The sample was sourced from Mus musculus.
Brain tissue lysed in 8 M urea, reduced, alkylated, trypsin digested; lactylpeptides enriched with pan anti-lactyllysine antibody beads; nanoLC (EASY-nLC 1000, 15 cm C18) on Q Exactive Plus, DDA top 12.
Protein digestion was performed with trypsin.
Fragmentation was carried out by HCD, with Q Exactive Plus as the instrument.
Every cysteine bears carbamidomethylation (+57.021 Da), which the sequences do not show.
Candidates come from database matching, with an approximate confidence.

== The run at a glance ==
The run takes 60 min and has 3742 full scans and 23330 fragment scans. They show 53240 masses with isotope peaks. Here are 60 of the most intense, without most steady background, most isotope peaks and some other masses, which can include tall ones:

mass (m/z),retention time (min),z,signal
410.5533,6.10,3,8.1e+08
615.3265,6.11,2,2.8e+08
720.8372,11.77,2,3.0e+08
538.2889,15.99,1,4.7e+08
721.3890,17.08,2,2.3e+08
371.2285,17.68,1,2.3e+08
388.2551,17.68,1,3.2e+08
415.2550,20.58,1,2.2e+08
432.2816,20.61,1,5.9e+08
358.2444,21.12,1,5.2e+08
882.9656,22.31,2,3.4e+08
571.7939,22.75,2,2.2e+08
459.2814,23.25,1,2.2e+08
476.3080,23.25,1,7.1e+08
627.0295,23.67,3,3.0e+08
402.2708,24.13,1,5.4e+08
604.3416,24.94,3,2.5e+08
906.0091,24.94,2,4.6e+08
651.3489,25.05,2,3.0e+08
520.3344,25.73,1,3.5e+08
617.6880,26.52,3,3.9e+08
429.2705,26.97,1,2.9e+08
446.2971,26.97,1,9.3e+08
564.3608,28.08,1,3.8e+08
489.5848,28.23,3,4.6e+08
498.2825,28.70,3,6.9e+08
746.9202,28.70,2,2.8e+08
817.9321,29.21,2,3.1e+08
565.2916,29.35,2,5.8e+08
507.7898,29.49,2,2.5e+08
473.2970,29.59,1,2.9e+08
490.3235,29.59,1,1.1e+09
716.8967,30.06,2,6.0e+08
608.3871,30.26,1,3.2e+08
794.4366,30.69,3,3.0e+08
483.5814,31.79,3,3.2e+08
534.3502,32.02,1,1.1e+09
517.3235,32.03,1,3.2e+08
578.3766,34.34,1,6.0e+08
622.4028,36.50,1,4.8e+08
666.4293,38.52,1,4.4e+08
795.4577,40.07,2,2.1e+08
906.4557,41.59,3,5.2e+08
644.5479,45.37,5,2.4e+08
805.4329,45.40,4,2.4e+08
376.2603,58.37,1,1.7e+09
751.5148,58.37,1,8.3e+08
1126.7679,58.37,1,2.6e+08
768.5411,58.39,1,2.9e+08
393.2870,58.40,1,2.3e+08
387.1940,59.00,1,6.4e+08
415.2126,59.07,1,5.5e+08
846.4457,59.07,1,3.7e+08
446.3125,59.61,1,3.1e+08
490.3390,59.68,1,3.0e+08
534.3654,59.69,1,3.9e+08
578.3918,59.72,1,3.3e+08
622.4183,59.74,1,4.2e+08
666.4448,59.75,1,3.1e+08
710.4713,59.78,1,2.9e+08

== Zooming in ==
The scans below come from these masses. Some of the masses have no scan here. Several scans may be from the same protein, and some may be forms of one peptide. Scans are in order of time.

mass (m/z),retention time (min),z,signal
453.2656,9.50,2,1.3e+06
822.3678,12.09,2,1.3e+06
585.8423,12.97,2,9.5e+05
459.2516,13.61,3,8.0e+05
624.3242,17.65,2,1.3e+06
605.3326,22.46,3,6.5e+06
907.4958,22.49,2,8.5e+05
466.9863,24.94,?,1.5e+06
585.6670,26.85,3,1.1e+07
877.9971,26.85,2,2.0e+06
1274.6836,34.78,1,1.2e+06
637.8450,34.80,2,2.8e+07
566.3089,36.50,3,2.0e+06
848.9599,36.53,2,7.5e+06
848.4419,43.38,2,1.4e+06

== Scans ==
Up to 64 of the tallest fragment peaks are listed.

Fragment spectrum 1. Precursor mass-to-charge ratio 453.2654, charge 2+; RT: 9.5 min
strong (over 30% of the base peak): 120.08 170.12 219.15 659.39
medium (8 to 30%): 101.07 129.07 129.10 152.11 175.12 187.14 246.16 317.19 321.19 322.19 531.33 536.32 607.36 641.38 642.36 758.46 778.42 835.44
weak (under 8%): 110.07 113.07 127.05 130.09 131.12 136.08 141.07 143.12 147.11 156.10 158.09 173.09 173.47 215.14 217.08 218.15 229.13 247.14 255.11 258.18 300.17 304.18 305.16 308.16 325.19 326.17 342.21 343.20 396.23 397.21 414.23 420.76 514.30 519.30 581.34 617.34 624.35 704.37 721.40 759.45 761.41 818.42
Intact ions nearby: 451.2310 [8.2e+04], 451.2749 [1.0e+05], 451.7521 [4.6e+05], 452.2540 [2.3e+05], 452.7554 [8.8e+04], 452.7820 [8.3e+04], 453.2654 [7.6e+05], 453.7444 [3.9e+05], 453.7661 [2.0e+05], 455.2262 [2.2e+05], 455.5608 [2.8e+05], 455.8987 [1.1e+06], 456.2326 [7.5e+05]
What each peak is: 175.12 y1 +R | 246.16 y2 +A | 317.19 y3 +A | 531.33 y4 +K(+86.04) | 659.39 y5 +Q | 758.46 y6 +V | 247.14 b2 +FV | 158.09 y1-NH3 | 300.17 y3-NH3 | 514.30 y4-NH3 | 642.36 b5-H2O | 219.15 a2 | 343.20 internal-QK(+86.04) | 414.23 internal-QK(+86.04)A | 101.07 Imm-Q | 120.08 Imm-F
Potential peptides:
  FVQK(+86.04)AAR (90%)
Protein: Protein phosphatase 1E (Ppm1e, Q80TL0)

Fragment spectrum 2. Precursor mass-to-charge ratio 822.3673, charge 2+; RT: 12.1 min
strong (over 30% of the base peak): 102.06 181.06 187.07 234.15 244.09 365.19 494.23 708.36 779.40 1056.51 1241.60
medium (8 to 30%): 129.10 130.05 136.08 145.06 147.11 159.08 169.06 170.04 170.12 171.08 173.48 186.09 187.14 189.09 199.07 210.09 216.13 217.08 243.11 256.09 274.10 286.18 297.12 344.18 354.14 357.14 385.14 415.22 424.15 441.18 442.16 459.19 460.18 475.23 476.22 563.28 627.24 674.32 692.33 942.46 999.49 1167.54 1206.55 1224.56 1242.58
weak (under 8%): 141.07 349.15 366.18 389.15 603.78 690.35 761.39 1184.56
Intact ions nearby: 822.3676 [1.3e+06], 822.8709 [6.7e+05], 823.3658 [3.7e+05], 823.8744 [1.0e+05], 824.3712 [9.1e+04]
What each peak is: 147.11 y1 +K | 234.15 y2 +S | 365.19 y3 +M | 494.23 y4 +E | 708.36 y5 +K(+86.04) | 779.40 y6 +A | 942.46 y7 +Y | 999.49 y8 +G | 1056.51 y9 +G | 1184.56 y10 +Q | 1241.60 y11 +G | 217.08 b2 +ES | 274.10 b3 +G | 129.10 y1-H2O | 216.13 y2-H2O | 476.22 y4-H2O | 690.35 y5-H2O | 761.39 y6-H2O | 1167.54 y10-NH3 | 1224.56 y11-NH3 | 199.07 b2-H2O | 256.09 b3-H2O | 385.14 b4-H2O | 442.16 b5-H2O | 627.24 b7-H2O | 102.06 a1 | 189.09 a2 | 145.06 internal-SG | 159.08 internal-GE-CO | 169.06 internal-GE-H2O | 186.09 internal-GQ | 187.07 internal-GE | 243.11 internal-GQG | 244.09 internal-GEG | 286.18 internal-AK(+86.04) | 344.18 internal-K(+86.04)E | 349.15 internal-GGYA | 415.22 internal-AK(+86.04)E | 475.23 internal-K(+86.04)EM | 136.08 Imm-Y
Potential peptides:
  ESGEGQGGYAK(+86.04)EMSK (90%)
Protein: NAD(P) transhydrogenase, mitochondrial (Nnt, Q61941)

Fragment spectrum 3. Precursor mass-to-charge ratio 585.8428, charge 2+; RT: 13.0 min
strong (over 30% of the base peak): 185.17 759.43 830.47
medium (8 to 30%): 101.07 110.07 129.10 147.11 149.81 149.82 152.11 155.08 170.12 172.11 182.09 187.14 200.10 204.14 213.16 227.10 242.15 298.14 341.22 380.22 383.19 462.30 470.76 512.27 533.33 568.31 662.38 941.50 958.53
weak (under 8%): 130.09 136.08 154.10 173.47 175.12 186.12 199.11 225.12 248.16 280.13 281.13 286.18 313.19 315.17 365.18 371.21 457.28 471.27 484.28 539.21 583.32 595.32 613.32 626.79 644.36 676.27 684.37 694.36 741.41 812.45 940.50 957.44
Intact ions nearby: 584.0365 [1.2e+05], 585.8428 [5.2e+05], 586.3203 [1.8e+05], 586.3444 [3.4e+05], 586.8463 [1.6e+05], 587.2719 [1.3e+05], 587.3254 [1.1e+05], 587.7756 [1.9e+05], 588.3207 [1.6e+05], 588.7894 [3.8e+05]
What each peak is: 147.11 y1 +K | 248.16 y2 +T | 462.30 y3 +K(+86.04) | 533.33 y4 +A | 662.38 y5 +E | 759.43 y6 +P | 380.22 y6^2 | 830.47 y7 +A | 958.53 y8 +Q | 213.16 b2 +VI | 341.22 b3 +Q | 129.10 y1-H2O | 130.09 y1-NH3 | 644.36 y5-H2O | 741.41 y6-H2O | 371.21 y6-H2O^2 | 812.45 y7-H2O | 940.50 y8-H2O | 941.50 y8-NH3 | 470.76 y8-H2O^2 | 185.17 a2 | 172.11 internal-QA-CO | 199.11 internal-PE-CO | 200.10 internal-QA | 227.10 internal-PE | 242.15 internal-IQ | 280.13 internal-APE-H2O | 286.18 internal-AK(+86.04) | 298.14 internal-APE | 313.19 internal-IQA | 512.27 internal-PEAK(+86.04) | 613.32 internal-PEAK(+86.04)T | 101.07 Imm-Q
Potential peptides:
  VIQAPEAK(+86.04)TK (90%)
Protein: Importin-5 (Ipo5, Q8BKC5)

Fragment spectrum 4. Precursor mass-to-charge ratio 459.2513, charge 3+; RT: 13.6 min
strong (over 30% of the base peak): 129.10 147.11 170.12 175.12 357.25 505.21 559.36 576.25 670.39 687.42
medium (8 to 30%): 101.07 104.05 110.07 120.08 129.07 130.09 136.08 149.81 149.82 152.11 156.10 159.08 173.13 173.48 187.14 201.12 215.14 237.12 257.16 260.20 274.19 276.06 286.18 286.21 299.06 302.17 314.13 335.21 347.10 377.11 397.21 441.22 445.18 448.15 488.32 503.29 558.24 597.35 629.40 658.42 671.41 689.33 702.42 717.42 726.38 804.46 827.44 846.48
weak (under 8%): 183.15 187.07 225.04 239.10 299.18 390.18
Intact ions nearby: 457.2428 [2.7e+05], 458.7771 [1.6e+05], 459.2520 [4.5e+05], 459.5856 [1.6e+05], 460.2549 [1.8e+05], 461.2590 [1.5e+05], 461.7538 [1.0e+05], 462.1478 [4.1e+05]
What each peak is: 175.12 y1 +R | 274.19 y2 +V | 488.32 y3 +K(+86.04) | 559.36 y4 +A | 687.42 y5 +Q | 390.18 b3 +KTC | 505.21 b4 +D | 576.25 b5 +A | 689.33 b6 +L | 257.16 y2-NH3 | 670.39 y5-NH3 | 558.24 b5-H2O | 347.10 internal-CDA | 377.11 internal-TCD | 448.15 internal-TCDA | 101.07 Imm-Q
Potential peptides:
  KTCDALQAK(+86.04)VR (90%)
Protein: NAD(P) transhydrogenase, mitochondrial (Nnt, Q61941)

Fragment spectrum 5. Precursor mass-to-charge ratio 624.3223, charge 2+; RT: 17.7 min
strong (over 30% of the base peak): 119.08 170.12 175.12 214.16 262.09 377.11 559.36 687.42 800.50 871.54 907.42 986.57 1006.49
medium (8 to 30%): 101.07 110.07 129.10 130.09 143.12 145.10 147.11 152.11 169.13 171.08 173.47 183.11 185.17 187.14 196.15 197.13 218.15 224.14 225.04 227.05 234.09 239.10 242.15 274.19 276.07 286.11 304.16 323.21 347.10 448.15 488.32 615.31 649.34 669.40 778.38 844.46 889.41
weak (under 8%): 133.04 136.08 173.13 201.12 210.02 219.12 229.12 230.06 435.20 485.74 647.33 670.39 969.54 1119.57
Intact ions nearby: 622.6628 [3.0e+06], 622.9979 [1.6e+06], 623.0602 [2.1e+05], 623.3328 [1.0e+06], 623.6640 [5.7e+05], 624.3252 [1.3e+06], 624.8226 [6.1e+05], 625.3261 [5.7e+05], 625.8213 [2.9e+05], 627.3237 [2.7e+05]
Relative to scan 4, this peptide measures about 128.10 Da lighter. The peaks in common include scan 4's y1, y2, y3, y4 and y5. Shifted by that mass: scan 4's b3 to 262.09 (b2 here), b4 to 377.11 (b3 here), b5 to 448.15 (b4 here).
What each peak is: 175.12 y1 +R | 274.19 y2 +V | 488.32 y3 +K(+86.04) | 559.36 y4 +A | 687.42 y5 +Q | 800.50 y6 +L | 871.54 y7 +A | 986.57 y8 +D | 262.09 b2 +TC | 377.11 b3 +D | 448.15 b4 +A | 670.39 y5-NH3 | 969.54 y8-NH3 | 234.09 a2 | 214.16 internal-LQ-CO | 242.15 internal-LQ | 276.07 internal-CD | 347.10 internal-CDA | 101.07 Imm-Q | 133.04 Imm-C(cam)
Potential peptides:
  TCDALQAK(+86.04)VR (90%)
Protein: NAD(P) transhydrogenase, mitochondrial (Nnt, Q61941)

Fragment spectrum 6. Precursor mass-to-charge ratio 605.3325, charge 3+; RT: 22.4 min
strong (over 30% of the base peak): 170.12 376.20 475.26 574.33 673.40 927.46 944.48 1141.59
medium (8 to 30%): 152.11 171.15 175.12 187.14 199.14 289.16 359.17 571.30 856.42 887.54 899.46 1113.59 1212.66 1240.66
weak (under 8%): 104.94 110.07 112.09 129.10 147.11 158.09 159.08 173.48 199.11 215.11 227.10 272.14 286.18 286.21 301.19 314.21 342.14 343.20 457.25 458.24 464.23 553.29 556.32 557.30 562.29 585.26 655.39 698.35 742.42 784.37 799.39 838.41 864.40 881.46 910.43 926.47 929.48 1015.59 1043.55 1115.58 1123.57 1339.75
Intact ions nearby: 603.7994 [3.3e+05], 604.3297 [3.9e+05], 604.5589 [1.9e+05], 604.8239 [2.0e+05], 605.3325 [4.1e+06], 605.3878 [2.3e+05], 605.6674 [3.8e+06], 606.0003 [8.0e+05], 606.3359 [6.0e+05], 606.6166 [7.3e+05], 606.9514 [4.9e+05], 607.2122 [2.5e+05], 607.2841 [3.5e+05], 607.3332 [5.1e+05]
What each peak is: 175.12 y1 +R | 289.16 y3 +GG | 376.20 y4 +S | 475.26 y5 +V | 574.33 y6 +V | 673.40 y7 +V | 887.54 y8 +K(+86.04) | 1015.59 y10 +GA | 359.17 b3 +SDR | 585.26 b5 +PE | 698.35 b6 +L | 799.39 b7 +T | 856.42 b8 +G | 927.46 b9 +A | 464.23 b9^2 | 1141.59 b10 +K(+86.04) | 571.30 b10^2 | 1240.66 b11 +V | 1339.75 b12 +V | 158.09 y1-NH3 | 215.11 y2-NH3 | 272.14 y3-NH3 | 457.25 y5-H2O | 458.24 y5-NH3 | 556.32 y6-H2O | 557.30 y6-NH3 | 655.39 y7-H2O | 342.14 b3-NH3 | 838.41 b8-H2O | 910.43 b9-NH3 | 1123.57 b10-H2O | 562.29 b10-H2O^2 | 899.46 a9 | 1113.59 a10 | 1212.66 a11 | 159.08 internal-TG | 171.15 internal-VV-CO | 199.11 internal-PE-CO | 199.14 internal-VV | 227.10 internal-PE | 286.18 internal-AK(+86.04) | 286.21 internal-K(+86.04)V-CO | 314.21 internal-K(+86.04)V | 343.20 internal-GAK(+86.04) | 112.09 Imm-R-NH3
Potential peptides:
  SDRPELTGAK(+86.04)VVVSGGR (90%)
Protein: Electron transfer flavoprotein subunit alpha, mitochondrial (Etfa, Q99LC5)

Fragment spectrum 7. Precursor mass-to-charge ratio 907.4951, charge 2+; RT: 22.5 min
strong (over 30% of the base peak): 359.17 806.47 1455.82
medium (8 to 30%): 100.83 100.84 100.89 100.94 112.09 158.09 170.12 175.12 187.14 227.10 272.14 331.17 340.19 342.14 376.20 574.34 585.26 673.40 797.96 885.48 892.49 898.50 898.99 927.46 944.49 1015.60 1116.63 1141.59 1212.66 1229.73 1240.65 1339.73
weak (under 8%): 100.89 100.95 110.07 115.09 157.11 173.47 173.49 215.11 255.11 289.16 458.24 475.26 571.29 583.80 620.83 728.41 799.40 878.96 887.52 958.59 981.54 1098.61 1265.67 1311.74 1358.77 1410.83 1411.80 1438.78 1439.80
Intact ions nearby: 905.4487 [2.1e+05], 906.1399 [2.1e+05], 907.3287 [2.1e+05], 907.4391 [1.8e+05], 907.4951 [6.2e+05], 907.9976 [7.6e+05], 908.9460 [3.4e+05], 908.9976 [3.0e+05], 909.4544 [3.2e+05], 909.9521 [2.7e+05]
Same neutral mass as scan 6, at another charge and at about the same time. Shared peaks include that scan's y1, y3, y4, y5, y6, y7, y8 and y10.
What each peak is: 175.12 y1 +R | 289.16 y3 +GG | 376.20 y4 +S | 475.26 y5 +V | 574.34 y6 +V | 673.40 y7 +V | 887.52 y8 +K(+86.04) | 958.59 y9 +A | 1015.60 y10 +G | 1116.63 y11 +T | 1229.73 y12 +L | 1358.77 y13 +E | 1455.82 y14 +P | 728.41 y14^2 | 806.47 y15^2 +R | 359.17 b3 +SDR | 585.26 b5 +PE | 799.40 b7 +LT | 927.46 b9 +GA | 1141.59 b10 +K(+86.04) | 571.29 b10^2 | 1240.65 b11 +V | 620.83 b11^2 | 1339.73 b12 +V | 1438.78 b13 +V | 157.11 y1-H2O | 158.09 y1-NH3 | 215.11 y2-NH3 | 272.14 y3-NH3 | 458.24 y5-NH3 | 1098.61 y11-H2O | 797.96 y15-NH3^2 | 342.14 b3-NH3 | 331.17 a3 | 1212.66 a11 | 1311.74 a12 | 898.50 precursor-H2O^2 | 898.99 precursor-NH3^2 | 227.10 internal-PE | 340.19 internal-PEL | 112.09 Imm-R-NH3
Potential peptides:
  SDRPELTGAK(+86.04)VVVSGGR (90%)
Protein: Electron transfer flavoprotein subunit alpha, mitochondrial (Etfa, Q99LC5)

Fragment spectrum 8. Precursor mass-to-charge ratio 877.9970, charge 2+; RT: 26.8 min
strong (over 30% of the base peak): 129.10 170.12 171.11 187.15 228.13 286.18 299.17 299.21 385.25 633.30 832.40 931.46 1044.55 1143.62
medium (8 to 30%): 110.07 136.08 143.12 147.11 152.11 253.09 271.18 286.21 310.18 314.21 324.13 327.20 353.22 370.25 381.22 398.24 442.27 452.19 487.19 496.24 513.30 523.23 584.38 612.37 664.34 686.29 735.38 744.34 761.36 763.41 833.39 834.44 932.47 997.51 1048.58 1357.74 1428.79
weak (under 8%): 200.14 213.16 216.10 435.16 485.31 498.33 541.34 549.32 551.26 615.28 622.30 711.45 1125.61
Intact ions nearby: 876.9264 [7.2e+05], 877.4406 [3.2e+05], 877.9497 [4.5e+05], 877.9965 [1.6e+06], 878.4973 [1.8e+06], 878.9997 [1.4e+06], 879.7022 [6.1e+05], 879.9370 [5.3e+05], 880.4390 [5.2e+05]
What each peak is: 147.11 y1 +K | 310.18 y2 +Y | 381.22 y3 +A | 496.24 y4 +D | 633.30 y5 +H | 761.36 y6 +Q | 832.40 y7 +A | 931.46 y8 +V | 1044.55 y9 +L | 1143.62 y10 +V | 1357.74 y11 +K(+86.04) | 1428.79 y12 +A | 171.11 b2 +VA | 228.13 b3 +G | 327.20 b4 +V | 398.24 b5 +A | 612.37 b6 +K(+86.04) | 711.45 b7 +V | 129.10 y1-H2O | 615.28 y5-H2O | 744.34 y6-NH3 | 1125.61 y10-H2O | 143.12 a2 | 200.14 a3 | 299.21 a4 | 370.25 a5 | 584.38 a6 | 213.16 internal-VL | 253.09 internal-HD | 286.18 internal-AK(+86.04) | 286.21 internal-K(+86.04)V-CO | 299.17 internal-VAQ | 314.21 internal-K(+86.04)V | 324.13 internal-HDA | 385.25 internal-VAK(+86.04) | 442.27 internal-GVAK(+86.04) | 452.19 internal-AQHD | 487.19 internal-HDAY | 498.33 internal-AK(+86.04)VL | 110.07 Imm-H | 136.08 Imm-Y
Potential peptides:
  VAGVAK(+86.04)VLVAQHDAYK (90%)
Protein: Electron transfer flavoprotein subunit alpha, mitochondrial (Etfa, Q99LC5)

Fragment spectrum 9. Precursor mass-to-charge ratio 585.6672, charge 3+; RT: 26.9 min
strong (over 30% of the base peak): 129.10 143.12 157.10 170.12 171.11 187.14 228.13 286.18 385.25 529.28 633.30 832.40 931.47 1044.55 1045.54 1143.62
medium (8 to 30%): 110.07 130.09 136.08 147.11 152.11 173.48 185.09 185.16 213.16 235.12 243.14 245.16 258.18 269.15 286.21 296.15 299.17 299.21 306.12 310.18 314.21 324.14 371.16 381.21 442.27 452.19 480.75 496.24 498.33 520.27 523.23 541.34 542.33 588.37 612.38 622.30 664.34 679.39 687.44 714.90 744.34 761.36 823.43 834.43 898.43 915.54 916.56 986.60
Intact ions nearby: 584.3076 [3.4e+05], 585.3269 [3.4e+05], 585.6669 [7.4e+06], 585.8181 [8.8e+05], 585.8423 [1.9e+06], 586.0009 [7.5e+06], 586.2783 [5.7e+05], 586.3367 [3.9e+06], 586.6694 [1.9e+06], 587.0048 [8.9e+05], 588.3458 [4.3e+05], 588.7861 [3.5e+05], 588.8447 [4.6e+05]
The same neutral mass as scan 8, in a different charge state and at about the same time. Recurring here: scan 8's y3, y4, y5, y6, y7, y8, y9 and y10.
What each peak is: 147.11 y1 +K | 310.18 y2 +Y | 381.21 y3 +A | 496.24 y4 +D | 633.30 y5 +H | 761.36 y6 +Q | 832.40 y7 +A | 931.47 y8 +V | 1044.55 y9 +L | 1143.62 y10 +V | 679.39 y11^2 +K(+86.04) | 714.90 y12^2 +A | 171.11 b2 +VA | 228.13 b3 +G | 612.38 b6 +VAK(+86.04) | 129.10 y1-H2O | 130.09 y1-NH3 | 744.34 y6-NH3 | 143.12 a2 | 157.10 internal-GV | 185.16 internal-VL-CO | 213.16 internal-VL | 258.18 internal-AK(+86.04)-CO | 286.18 internal-AK(+86.04) | 286.21 internal-K(+86.04)V-CO | 299.17 internal-VAQ | 314.21 internal-K(+86.04)V | 385.25 internal-VAK(+86.04) | 442.27 internal-GVAK(+86.04) | 452.19 internal-AQHD | 498.33 internal-AK(+86.04)VL | 110.07 Imm-H | 136.08 Imm-Y
Potential peptides:
  VAGVAK(+86.04)VLVAQHDAYK (90%)
Protein: Electron transfer flavoprotein subunit alpha, mitochondrial (Etfa, Q99LC5)

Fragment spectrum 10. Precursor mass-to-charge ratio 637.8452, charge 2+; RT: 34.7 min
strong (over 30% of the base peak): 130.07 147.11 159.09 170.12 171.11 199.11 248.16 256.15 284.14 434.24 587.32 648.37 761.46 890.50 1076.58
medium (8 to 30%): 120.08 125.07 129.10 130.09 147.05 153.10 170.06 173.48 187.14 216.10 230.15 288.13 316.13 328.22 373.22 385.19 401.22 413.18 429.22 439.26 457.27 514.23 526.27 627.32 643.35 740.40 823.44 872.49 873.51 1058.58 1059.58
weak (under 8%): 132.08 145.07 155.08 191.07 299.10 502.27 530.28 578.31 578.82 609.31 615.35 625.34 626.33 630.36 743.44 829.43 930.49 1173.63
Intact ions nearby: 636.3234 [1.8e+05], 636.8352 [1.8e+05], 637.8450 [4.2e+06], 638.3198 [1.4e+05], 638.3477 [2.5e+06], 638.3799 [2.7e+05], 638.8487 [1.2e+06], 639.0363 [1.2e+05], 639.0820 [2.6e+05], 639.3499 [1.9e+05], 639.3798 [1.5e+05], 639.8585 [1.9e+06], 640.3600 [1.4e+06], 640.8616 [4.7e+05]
What each peak is: 147.11 y1 +K | 248.16 y2 +T | 434.24 y3 +W | 648.37 y4 +K(+86.04) | 761.46 y5 +L | 890.50 y6 +E | 1076.58 y7 +W | 1173.63 y8 +P | 587.32 y8^2 | 199.11 b2 +TP | 385.19 b3 +W | 514.23 b4 +E | 627.32 b5 +L | 129.10 y1-H2O | 130.09 y1-NH3 | 230.15 y2-H2O | 630.36 y4-H2O | 743.44 y5-H2O | 872.49 y6-H2O | 1058.58 y7-H2O | 530.28 y7-NH3^2 | 578.31 y8-H2O^2 | 823.44 b6-H2O | 171.11 a2 | 256.15 internal-PW-CO | 284.14 internal-PW | 288.13 internal-WT | 316.13 internal-WE | 328.22 internal-LK(+86.04) | 373.22 internal-K(+86.04)W-CO | 401.22 internal-K(+86.04)W | 413.18 internal-PWE | 429.22 internal-WEL | 439.26 internal-ELK(+86.04)-H2O | 457.27 internal-ELK(+86.04) | 502.27 internal-K(+86.04)WT | 526.27 internal-PWEL | 615.35 internal-LK(+86.04)WT | 643.35 internal-WELK(+86.04) | 740.40 internal-PWELK(+86.04) | 159.09 Imm-W | 578.82 y8-H2O^2+i | 1059.58 y7-H2O+i
Potential peptides:
  TPWELK(+86.04)WTK (90%)
Protein: ATP synthase F(0) complex subunit 8 (Mtatp8, P03930)

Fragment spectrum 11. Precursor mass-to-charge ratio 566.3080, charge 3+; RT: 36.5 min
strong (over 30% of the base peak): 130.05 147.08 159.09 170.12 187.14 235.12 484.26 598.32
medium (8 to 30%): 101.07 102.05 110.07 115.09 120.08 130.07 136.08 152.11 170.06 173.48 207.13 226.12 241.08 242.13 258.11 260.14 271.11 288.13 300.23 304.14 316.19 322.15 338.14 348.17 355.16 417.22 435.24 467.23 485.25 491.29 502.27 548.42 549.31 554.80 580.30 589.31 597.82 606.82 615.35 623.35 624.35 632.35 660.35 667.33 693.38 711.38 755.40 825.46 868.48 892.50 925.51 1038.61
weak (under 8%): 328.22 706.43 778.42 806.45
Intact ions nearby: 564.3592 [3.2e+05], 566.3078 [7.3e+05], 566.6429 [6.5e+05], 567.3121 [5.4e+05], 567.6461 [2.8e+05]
What each peak is: 147.08 y1 +Q | 598.32 y10^2 | 288.13 b2 +WT | 502.27 b3 +K(+86.04) | 615.35 b4 +I | 778.42 b5 +Y | 606.82 b9^2 | 130.05 y1-NH3 | 258.11 y2-NH3 | 355.16 y3-NH3 | 589.31 y10-H2O^2 | 484.26 b3-H2O | 554.80 b8-NH3^2 | 597.82 b9-H2O^2 | 260.14 a2 | 207.13 internal-PH-CO | 226.12 internal-PQ | 235.12 internal-PH | 300.23 internal-K(+86.04)I-CO | 304.14 internal-PHS-H2O | 316.19 internal-TK(+86.04) | 322.15 internal-PHS | 328.22 internal-K(+86.04)I | 435.24 internal-LPHS | 491.29 internal-K(+86.04)IY | 660.35 internal-PHSLPQ | 101.07 Imm-Q | 110.07 Imm-H | 136.08 Imm-Y | 159.09 Imm-W
Potential peptides:
  WTK(+86.04)IYLPHSLPQQ (90%)
Protein: ATP synthase F(0) complex subunit 8 (Mtatp8, P03930)

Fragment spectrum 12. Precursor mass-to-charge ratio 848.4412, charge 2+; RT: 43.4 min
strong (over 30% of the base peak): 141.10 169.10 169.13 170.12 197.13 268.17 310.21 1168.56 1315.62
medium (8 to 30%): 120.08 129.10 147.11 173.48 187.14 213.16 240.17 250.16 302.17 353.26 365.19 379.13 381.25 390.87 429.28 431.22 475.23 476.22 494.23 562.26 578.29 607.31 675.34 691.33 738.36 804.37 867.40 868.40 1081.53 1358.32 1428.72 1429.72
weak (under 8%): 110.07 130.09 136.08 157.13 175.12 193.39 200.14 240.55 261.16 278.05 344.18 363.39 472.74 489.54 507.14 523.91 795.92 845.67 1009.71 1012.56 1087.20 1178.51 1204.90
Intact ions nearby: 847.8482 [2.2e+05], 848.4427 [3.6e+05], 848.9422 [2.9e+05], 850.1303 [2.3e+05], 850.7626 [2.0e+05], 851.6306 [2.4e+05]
What each peak is: 147.11 y1 +K | 365.19 y3 +SM | 494.23 y4 +E | 607.31 y5 +I | 738.36 y6 +M | 867.40 y7 +E | 1081.53 y8 +K(+86.04) | 1168.56 y9 +S | 1315.62 y10 +F | 1428.72 y11 +L | 169.10 b2 +AP | 268.17 b3 +V | 381.25 b4 +L | 129.10 y1-H2O | 130.09 y1-NH3 | 476.22 y4-H2O | 250.16 b3-H2O | 141.10 a2 | 240.17 a3 | 353.26 a4 | 169.13 internal-PV-CO | 197.13 internal-PV | 213.16 internal-VL | 302.17 internal-SK(+86.04) | 310.21 internal-PVL | 344.18 internal-K(+86.04)E | 431.22 internal-SK(+86.04)E | 475.23 internal-K(+86.04)EM | 562.26 internal-SK(+86.04)EM | 578.29 internal-FSK(+86.04)E | 120.08 Imm-F | 1429.72 y11+i
Potential peptides:
  APVLFSK(+86.04)EMIESMK (90%)
Protein: NAD(P) transhydrogenase, mitochondrial (Nnt, Q61941)

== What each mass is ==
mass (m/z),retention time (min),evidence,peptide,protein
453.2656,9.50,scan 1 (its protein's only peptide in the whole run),FVQK(+86.04)AAR,Ppm1e (rests on one peptide)
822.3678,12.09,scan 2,ESGEGQGGYAK(+86.04)EMSK,Nnt
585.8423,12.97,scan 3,VIQAPEAK(+86.04)TK,Ipo5
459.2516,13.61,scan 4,KTCDALQAK(+86.04)VR,Nnt
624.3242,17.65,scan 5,TCDALQAK(+86.04)VR,Nnt
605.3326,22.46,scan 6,SDRPELTGAK(+86.04)VVVSGGR,Etfa
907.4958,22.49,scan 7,SDRPELTGAK(+86.04)VVVSGGR,Etfa
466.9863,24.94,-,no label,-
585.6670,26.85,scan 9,VAGVAK(+86.04)VLVAQHDAYK,Etfa
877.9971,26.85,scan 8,VAGVAK(+86.04)VLVAQHDAYK,Etfa
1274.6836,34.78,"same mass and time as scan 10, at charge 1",TPWELK(+86.04)WTK,Mtatp8
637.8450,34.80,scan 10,TPWELK(+86.04)WTK,Mtatp8
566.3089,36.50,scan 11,WTK(+86.04)IYLPHSLPQQ,Mtatp8
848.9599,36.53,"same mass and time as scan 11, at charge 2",WTK(+86.04)IYLPHSLPQQ,Mtatp8
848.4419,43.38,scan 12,APVLFSK(+86.04)EMIESMK,Nnt

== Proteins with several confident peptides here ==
- Scans 2, 4, 5 and 12: 4 peptides of NAD(P) transhydrogenase, mitochondrial (Nnt, Q61941). These scans cover residues 280-294, 325-338 and 1071-1081 of its 1086 residues.
- Scans 6, 7, 8 and 9: 2 peptides of Electron transfer flavoprotein subunit alpha, mitochondrial (Etfa, Q99LC5). These scans cover residues 70-85 and 207-223 of its 333 residues.
- Scans 10 and 11: 2 peptides of ATP synthase F(0) complex subunit 8 (Mtatp8, P03930). These scans cover residues 49-67 of its 67 residues.